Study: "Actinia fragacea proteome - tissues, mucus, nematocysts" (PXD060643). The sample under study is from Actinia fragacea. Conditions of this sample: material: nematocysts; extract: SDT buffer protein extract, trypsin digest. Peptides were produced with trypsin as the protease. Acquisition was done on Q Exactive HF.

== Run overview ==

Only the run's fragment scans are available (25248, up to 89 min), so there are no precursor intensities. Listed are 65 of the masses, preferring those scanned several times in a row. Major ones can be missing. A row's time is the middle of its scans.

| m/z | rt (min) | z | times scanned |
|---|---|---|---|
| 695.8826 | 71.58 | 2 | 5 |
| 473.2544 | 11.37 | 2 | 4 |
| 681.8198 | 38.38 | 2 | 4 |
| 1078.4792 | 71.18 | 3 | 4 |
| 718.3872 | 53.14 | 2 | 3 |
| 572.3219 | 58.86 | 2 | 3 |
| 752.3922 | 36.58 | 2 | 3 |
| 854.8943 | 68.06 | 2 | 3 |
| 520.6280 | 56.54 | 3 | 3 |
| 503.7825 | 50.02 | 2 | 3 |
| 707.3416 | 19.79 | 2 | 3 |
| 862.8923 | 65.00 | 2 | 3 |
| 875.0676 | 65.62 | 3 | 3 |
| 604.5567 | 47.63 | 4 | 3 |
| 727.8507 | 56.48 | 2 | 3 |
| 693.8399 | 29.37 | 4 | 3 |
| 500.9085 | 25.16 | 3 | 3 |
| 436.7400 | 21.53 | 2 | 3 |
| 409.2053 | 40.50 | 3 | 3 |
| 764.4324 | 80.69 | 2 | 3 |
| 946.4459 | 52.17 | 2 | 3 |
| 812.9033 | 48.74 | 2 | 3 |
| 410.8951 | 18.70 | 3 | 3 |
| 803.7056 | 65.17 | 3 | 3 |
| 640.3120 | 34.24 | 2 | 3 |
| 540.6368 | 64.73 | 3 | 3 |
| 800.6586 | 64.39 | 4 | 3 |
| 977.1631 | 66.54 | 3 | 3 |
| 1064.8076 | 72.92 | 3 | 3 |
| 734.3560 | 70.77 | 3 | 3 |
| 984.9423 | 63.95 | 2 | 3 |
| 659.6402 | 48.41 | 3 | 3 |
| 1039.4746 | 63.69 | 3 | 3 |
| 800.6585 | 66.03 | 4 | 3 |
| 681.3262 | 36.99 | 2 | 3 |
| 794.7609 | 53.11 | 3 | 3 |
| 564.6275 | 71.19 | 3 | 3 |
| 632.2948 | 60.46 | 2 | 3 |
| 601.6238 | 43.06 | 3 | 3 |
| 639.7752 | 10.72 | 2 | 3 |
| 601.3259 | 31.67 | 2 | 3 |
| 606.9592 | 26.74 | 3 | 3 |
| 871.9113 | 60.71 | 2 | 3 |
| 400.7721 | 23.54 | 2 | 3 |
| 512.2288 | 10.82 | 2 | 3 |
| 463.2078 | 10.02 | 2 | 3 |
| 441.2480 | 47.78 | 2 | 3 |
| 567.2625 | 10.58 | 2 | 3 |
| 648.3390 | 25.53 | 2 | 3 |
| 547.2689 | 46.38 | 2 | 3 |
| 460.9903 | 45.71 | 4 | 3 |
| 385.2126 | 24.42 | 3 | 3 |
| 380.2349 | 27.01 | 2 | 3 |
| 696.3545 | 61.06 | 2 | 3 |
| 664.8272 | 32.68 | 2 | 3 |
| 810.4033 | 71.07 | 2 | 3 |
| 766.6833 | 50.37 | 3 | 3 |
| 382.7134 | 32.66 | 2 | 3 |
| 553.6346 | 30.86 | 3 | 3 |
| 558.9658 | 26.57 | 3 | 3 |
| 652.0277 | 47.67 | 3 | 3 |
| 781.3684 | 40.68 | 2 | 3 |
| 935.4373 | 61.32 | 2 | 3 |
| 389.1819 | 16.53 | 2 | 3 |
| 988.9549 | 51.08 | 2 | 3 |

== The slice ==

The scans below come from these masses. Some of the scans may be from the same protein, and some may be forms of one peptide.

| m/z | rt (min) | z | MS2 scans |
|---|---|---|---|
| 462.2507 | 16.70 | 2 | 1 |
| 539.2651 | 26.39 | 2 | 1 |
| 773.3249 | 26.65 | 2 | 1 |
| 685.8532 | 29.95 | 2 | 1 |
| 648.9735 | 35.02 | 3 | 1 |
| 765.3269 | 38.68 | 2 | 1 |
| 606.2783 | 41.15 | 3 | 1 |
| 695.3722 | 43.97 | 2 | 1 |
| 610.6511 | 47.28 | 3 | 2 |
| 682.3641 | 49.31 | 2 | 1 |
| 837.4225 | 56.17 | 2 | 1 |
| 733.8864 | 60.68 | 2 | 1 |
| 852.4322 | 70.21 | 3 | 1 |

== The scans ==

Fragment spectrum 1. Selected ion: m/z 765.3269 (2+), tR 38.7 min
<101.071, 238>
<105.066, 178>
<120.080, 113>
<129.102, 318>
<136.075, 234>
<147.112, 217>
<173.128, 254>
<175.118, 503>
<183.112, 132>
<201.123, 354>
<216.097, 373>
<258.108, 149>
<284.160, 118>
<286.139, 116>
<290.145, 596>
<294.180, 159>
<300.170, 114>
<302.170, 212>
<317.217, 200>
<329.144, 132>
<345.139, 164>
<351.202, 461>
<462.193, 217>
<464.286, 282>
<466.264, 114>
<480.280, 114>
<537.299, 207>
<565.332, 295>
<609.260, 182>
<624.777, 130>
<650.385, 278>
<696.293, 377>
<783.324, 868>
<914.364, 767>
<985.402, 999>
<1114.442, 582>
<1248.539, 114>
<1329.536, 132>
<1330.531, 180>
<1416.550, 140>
Identified fragments: {"y9": 985.40, "y7": 783.32, "y8": 914.36, "y2": 290.15, "y10": 1114.44, "y1": 175.12, "y6": 696.29, "internal SQ": 216.10, "b2": 201.12, "a2": 173.13, "Q immonium": 101.07, "y4": 462.19, "y5": 609.26, "y12 isotope": 1330.53, "internal SQE": 345.14, "internal QE": 258.11, "b2-H2O": 183.11, "y12": 1329.54, "internal QEA": 329.14, "F immonium": 120.08}
Peptide: LSSQEAMSSFGDDR
Est. probability: 99%

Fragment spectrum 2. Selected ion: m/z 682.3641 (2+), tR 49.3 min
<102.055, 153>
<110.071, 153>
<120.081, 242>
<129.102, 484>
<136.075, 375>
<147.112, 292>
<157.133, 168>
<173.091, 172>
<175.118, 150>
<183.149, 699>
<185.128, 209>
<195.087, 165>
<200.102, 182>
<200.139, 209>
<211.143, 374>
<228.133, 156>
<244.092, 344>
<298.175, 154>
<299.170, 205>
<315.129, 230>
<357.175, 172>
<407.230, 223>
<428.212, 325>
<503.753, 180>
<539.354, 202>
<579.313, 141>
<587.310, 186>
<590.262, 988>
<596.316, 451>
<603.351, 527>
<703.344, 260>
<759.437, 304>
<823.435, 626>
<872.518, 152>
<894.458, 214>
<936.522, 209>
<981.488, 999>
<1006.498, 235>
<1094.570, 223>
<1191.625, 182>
Identified fragments: {"y7": 823.44, "y5": 603.35, "y1-H2O": 129.10, "Y immonium": 136.08, "b4": 428.21, "y7-CH4SO": 759.44, "y1": 147.11, "internal ANE": 315.13, "y3": 407.23, "b2": 185.13, "y8": 936.52, "b3": 299.17, "y5-CH4SO": 539.35, "internal NEI": 357.18, "a2": 157.13, "E immonium": 102.06, "y8-CH4SO": 872.52}
Peptide: IANEIGYPVM(+15.99)LK
Est. probability: 98%

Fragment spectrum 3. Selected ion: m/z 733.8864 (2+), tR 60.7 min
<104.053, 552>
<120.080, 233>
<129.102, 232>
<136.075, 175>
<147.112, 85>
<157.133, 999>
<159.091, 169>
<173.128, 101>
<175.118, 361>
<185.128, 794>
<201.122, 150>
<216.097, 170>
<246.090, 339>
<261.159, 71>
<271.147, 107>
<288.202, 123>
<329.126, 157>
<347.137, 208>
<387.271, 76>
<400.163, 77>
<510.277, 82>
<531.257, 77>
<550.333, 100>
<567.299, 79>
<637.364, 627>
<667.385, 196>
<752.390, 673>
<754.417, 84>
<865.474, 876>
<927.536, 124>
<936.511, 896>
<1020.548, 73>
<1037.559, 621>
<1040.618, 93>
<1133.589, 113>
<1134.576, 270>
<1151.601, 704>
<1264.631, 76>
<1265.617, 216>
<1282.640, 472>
Identified fragments: {"a2": 157.13, "y8": 936.51, "y7": 865.47, "b2": 185.13, "y10": 1151.60, "y6": 752.39, "y5": 637.36, "y9": 1037.56, "M immonium": 104.05, "y11": 1282.64, "y1": 175.12, "internal MN": 246.09, "y10-NH3": 1134.58, "y11-NH3": 1265.62, "internal MNT": 347.14, "Y immonium": 136.08, "internal NT": 216.10, "internal MNT-H2O": 329.13, "y2": 288.20, "y10-H2O": 1133.59, "y4": 550.33, "y9-H2O^2+": 510.28, "y10-H2O^2+": 567.30, "b5": 531.26, "y11-H2O": 1264.63, "y3": 387.27}
Peptide: AIMNTALDSYVIR
Est. probability: 99%

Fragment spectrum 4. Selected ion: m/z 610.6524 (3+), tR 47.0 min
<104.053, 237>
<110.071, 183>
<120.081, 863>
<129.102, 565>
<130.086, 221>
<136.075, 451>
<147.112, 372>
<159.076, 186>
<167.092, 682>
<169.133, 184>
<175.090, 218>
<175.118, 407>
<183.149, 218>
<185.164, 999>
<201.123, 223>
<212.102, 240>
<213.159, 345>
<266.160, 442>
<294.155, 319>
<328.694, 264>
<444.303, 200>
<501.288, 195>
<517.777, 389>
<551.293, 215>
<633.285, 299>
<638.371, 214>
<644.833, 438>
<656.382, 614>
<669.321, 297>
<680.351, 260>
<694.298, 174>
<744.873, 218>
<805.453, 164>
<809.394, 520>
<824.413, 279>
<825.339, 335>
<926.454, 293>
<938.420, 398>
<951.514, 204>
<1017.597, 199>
Identified fragments: {"a2": 185.16, "F immonium": 120.08, "y5": 656.38, "y14^2+": 809.39, "y11^2+": 644.83, "y1": 175.12, "b2": 213.16, "internal PSSFVD": 633.29, "y5^2+": 328.69, "y12^2+": 680.35, "y13^2+": 744.87, "y5-H2O": 638.37, "y3": 444.30}
Peptide: VIEEAPSSFVDPDLRR
Est. probability: 90%

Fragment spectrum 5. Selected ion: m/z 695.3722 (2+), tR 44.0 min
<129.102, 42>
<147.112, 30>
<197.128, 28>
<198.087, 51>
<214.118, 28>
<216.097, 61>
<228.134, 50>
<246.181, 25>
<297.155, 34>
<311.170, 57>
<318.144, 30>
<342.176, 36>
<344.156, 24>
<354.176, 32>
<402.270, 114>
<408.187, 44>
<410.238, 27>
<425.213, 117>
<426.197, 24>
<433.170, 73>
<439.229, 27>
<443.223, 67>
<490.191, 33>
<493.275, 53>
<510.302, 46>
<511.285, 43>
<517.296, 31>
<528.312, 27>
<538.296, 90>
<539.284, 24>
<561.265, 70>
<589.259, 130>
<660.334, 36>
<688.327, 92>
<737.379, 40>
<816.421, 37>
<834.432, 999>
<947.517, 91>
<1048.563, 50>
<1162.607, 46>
Identified fragments: {"y8": 834.43, "internal PGYDGV": 589.26, "b5-H2O": 425.21, "y4": 402.27, "y9": 947.52, "b6-H2O": 538.30, "internal PGYD": 433.17, "b5": 443.22, "internal NT": 216.10, "internal NT-H2O": 198.09, "b3": 228.13, "y10": 1048.56, "y11": 1162.61, "y1-H2O": 129.10, "y7": 737.38, "y8-H2O": 816.42, "b4": 342.18, "internal PGYDG": 490.19, "y5": 517.30, "internal PGY": 318.14, "y1": 147.11, "internal VN": 214.12, "y2": 246.18, "b5-NH3": 426.20, "b6-NH3": 539.28}
Peptide: AGVNTIPGYDGVVK
Est. probability: 99%

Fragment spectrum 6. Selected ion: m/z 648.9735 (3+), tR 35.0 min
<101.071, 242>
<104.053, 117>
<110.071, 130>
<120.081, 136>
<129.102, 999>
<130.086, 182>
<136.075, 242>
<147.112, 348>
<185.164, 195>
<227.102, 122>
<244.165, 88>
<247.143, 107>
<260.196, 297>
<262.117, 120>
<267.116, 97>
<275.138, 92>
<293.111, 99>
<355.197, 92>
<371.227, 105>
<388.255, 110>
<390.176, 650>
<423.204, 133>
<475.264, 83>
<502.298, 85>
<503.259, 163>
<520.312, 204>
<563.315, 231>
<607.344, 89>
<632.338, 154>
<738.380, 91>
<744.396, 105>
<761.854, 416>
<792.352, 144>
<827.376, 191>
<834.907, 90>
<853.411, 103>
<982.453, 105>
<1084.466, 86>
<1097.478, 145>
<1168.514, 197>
Identified fragments: {"y1-H2O": 129.10, "y13^2+": 761.85, "y1": 147.11, "y2": 260.20, "Y immonium": 136.08, "y4": 520.31, "y10": 1168.51, "y14^2+": 827.38, "y1-NH3": 130.09, "y9": 1097.48, "b3": 423.20, "M immonium": 104.05, "y8": 982.45, "y7": 853.41, "internal PEK": 355.20, "b2-NH3": 275.14, "y6": 738.38, "y5": 607.34, "y4-H2O": 502.30}
Peptide: KYMPEKADEDMSPYLK
Est. probability: 99%

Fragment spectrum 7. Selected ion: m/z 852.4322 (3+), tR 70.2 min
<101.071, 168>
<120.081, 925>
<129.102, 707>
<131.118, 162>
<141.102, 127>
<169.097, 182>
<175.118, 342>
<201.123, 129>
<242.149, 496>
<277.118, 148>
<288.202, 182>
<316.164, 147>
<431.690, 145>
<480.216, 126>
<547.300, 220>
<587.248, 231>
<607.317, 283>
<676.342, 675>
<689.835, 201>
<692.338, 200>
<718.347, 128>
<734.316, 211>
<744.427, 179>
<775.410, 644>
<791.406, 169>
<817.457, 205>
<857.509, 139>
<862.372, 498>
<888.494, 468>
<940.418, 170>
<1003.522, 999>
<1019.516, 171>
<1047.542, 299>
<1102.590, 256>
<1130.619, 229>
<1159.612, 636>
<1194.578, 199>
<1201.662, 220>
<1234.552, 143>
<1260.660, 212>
Identified fragments: {"y8": 1003.52, "y5": 676.34, "y6": 775.41, "y10": 1159.61, "b2": 242.15, "y7": 888.49, "y1": 175.12, "b9": 1047.54, "b5": 607.32, "y9": 1102.59, "y4": 547.30, "y11": 1260.66, "b7": 817.46, "b12-H2O^2+": 689.84, "b10": 1194.58, "y2": 288.20, "Q immonium": 101.07, "b13-H2O^2+": 718.35}
Peptide: LQVEHPITEM(+15.99)TTGVDLVEQMIR
Est. probability: 99%

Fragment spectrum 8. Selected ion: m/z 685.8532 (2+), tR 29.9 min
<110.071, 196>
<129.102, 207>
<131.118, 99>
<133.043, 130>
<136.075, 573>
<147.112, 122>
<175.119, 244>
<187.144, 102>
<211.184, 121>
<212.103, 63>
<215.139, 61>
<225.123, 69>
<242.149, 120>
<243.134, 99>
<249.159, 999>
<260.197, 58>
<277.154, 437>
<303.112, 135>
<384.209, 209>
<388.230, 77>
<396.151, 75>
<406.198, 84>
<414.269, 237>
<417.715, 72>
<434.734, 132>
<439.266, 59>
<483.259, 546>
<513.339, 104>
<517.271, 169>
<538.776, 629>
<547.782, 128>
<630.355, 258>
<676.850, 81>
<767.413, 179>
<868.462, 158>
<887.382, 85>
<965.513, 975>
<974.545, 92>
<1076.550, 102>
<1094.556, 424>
Identified fragments: {"a2": 249.16, "y8": 965.51, "y9-H2O^2+": 538.78, "Y immonium": 136.08, "y8^2+": 483.26, "b2": 277.15, "y9": 1094.56, "y5": 630.36, "y1": 175.12, "y6^2+": 384.21, "H immonium": 110.07, "y6": 767.41, "y4": 517.27, "y7": 868.46, "y7^2+": 434.73, "y9^2+": 547.78, "y9-H2O": 1076.55, "internal IE": 243.13, "b3": 406.20, "p-H2O^2+": 676.85, "y3": 388.23, "internal IE-H2O": 225.12, "internal IE-CO": 215.14}
Peptide: YIEPTHLENVR
Est. probability: 90%

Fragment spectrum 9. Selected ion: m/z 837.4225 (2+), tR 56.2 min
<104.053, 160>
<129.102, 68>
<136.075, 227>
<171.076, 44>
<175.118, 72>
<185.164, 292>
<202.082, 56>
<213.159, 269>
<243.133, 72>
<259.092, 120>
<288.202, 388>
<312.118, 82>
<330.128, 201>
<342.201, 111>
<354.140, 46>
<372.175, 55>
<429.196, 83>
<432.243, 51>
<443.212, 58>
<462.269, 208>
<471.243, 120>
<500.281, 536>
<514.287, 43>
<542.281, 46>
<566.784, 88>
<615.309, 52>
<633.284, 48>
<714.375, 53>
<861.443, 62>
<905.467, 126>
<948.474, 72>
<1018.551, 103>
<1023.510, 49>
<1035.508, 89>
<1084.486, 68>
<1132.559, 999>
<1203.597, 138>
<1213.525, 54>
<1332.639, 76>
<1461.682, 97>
Against scan 4, this peptide measures about 156.10 Da lighter. Shared peaks include scan 4's b2 and y1. Moved by the same mass, divided by the ion's charge: that scan's y3 to 288.20 (y2 here), y5 to 500.28 (y4 here), y11^2+ to 566.78 (y10^2+ here).
Identified fragments: {"y10": 1132.56, "y4": 500.28, "y2": 288.20, "a2": 185.16, "b2": 213.16, "internal EEA": 330.13, "y11": 1203.60, "b4": 471.24, "internal EE": 259.09, "b3": 342.20, "y13": 1461.68, "y9": 1035.51, "y10^2+": 566.78, "internal EEA-H2O": 312.12, "y12": 1332.64, "internal IE": 243.13, "y1": 175.12, "y8": 948.47, "y7": 861.44, "internal IEEA": 443.21, "internal IEE": 372.18, "y6": 714.38, "y5": 615.31, "internal PSSFVD": 633.28, "b5": 542.28, "a5": 514.29}
Peptide: VIEEAPSSFVDPDLR
Est. probability: 99%

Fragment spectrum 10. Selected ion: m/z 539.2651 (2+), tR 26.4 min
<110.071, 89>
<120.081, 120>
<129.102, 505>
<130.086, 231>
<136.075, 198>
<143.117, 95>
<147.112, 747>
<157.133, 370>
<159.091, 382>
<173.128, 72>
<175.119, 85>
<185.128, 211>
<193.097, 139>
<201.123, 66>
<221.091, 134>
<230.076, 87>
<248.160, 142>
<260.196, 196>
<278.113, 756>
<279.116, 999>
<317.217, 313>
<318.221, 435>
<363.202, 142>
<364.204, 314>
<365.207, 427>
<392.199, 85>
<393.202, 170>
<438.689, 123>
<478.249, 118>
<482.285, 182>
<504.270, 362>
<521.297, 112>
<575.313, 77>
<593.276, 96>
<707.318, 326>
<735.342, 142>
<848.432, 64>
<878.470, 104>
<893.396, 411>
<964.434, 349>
Identified fragments: {"y1": 147.11, "y1-H2O": 129.10, "y7": 893.40, "W immonium": 159.09, "a2": 157.13, "y8": 964.43, "y6": 707.32, "y1-NH3": 130.09, "b2": 185.13, "y2": 248.16, "y7-NH3^2+": 438.69, "y4": 478.25, "y5": 593.28}
Peptide: IAWNDTETK
Est. probability: 99%

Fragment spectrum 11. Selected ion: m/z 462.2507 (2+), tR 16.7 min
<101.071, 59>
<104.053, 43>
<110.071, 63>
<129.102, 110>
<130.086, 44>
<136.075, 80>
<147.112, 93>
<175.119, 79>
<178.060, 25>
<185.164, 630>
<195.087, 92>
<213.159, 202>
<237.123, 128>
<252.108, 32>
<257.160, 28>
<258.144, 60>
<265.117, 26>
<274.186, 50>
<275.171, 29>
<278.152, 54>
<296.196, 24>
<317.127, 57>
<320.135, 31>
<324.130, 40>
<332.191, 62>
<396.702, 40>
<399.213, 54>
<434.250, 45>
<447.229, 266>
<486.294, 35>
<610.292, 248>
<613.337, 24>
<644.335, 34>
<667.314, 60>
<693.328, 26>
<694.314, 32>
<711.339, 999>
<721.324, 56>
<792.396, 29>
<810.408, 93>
Identified fragments: {"y6": 711.34, "a2": 185.16, "y4": 447.23, "y5": 610.29, "b2": 213.16, "internal TY-CO": 237.12, "y7": 810.41, "Y immonium": 136.08, "y1": 175.12, "y7-H2O^2+": 396.70, "y6-NH3": 694.31, "y7-H2O": 792.40, "internal TY": 265.12, "y6-H2O": 693.33, "b3-H2O": 296.20}
Peptide: LVTYGNTR
Est. probability: 99%

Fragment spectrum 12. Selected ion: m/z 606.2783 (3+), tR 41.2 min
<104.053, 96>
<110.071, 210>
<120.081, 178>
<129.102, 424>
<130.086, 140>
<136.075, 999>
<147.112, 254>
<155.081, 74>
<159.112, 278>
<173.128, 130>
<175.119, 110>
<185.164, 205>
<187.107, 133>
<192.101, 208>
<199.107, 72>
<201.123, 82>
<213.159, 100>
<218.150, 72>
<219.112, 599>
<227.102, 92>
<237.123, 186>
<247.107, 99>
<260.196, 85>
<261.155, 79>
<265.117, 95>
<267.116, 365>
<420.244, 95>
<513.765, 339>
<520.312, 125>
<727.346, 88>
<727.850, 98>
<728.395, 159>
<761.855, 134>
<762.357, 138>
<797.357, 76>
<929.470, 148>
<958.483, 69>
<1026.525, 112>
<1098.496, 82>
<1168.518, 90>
Against scan 6, this peptide measures about 128.09 Da lighter. Shared peaks include that scan's y1, y2, y4, y10 and y13^2+.
Identified fragments: {"Y immonium": 136.08, "y1-H2O": 129.10, "a2": 267.12, "y1": 147.11, "y1-NH3": 130.09, "y13^2+ isotope": 762.36, "y13^2+": 761.86, "y4": 520.31, "M immonium": 104.05, "y10": 1168.52, "y2": 260.20}
Peptide: YMPEKADEDMSPYLK
Est. probability: 90%

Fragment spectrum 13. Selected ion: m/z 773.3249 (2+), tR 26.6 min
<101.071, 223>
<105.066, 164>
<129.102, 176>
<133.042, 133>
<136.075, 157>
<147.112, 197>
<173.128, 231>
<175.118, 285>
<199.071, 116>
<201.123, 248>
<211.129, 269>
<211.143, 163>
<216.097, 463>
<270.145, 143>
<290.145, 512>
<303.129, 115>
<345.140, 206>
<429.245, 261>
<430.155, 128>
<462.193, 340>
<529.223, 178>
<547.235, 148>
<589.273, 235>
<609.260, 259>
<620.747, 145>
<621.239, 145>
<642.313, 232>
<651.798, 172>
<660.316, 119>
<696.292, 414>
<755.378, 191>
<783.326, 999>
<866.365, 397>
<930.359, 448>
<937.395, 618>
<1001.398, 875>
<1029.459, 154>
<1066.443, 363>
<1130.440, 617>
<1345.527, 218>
Against scan 1, this peptide measures about 16.00 Da heavier. Shared peaks include that scan's b2, y1, y2, y4, y5, y6 and y7. Shifted by that mass: that scan's y8 to 930.36, y9 to 1001.40, y10 to 1130.44, y12 to 1345.53.
Identified fragments: {"y7": 783.33, "y9": 1001.40, "b9": 937.40, "y10": 1130.44, "y2": 290.15, "internal SQ": 216.10, "y8": 930.36, "y6": 696.29, "y8-CH4SO": 866.37, "b10-H2O": 1066.44, "y4": 462.19, "y1": 175.12, "y5": 609.26, "b2": 201.12, "a2": 173.13, "Q immonium": 101.07, "y12": 1345.53, "internal SQE": 345.14, "y11-H2O^2+": 620.75, "y11-NH3^2+": 621.24, "b3-H2O": 270.15, "internal SSQ": 303.13}
Peptide: LSSQEAM(+15.99)SSFGDDR
Est. probability: 99%

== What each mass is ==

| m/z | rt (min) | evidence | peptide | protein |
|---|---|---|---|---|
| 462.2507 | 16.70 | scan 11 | LVTYGNTR | Propionyl-CoA carboxylase alpha chain, mitochondrial (A0A6P8GWY6) |
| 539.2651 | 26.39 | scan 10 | IAWNDTETK | Propionyl-CoA carboxylase alpha chain, mitochondrial (A0A6P8GWY6) |
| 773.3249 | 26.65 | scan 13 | LSSQEAM(+15.99)SSFGDDR | Propionyl-CoA carboxylase alpha chain, mitochondrial (A0A6P8GWY6) |
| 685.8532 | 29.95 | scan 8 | YIEPTHLENVR | Propionyl-CoA carboxylase alpha chain, mitochondrial (A0A6P8GWY6) |
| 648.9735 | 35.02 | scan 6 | KYMPEKADEDMSPYLK | Propionyl-CoA carboxylase alpha chain, mitochondrial (A0A6P8GWY6) |
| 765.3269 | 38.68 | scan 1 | LSSQEAMSSFGDDR | Propionyl-CoA carboxylase alpha chain, mitochondrial (A0A6P8GWY6) |
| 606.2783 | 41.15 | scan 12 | YMPEKADEDMSPYLK | Propionyl-CoA carboxylase alpha chain, mitochondrial (A0A6P8GWY6) |
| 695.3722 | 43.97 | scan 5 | AGVNTIPGYDGVVK | Propionyl-CoA carboxylase alpha chain, mitochondrial (A0A6P8GWY6) |
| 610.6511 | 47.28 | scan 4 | VIEEAPSSFVDPDLRR | Propionyl-CoA carboxylase alpha chain, mitochondrial (A0A6P8GWY6) |
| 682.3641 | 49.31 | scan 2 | IANEIGYPVM(+15.99)LK | Propionyl-CoA carboxylase alpha chain, mitochondrial (A0A6P8GWY6) |
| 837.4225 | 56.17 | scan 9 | VIEEAPSSFVDPDLR | Propionyl-CoA carboxylase alpha chain, mitochondrial (A0A6P8GWY6) |
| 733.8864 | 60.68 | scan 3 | AIMNTALDSYVIR | Propionyl-CoA carboxylase alpha chain, mitochondrial (A0A6P8GWY6) |
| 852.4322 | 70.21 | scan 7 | LQVEHPITEM(+15.99)TTGVDLVEQMIR | Propionyl-CoA carboxylase alpha chain, mitochondrial (A0A6P8GWY6) |

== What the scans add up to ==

- Scans 1, 2, 3, 4, 5, 6, 7, 8, 9, 10, 11, 12 and 13: 12 peptides of Propionyl-CoA carboxylase alpha chain, mitochondrial (LOC116286391, A0A6P8GWY6, Actinia tenebrosa). These scans cover residues 171-184, 192-203, 215-223, 228-241, 283-298, 338-359, 404-414, 436-443, 448-460 and 632-647 of its 718 residues.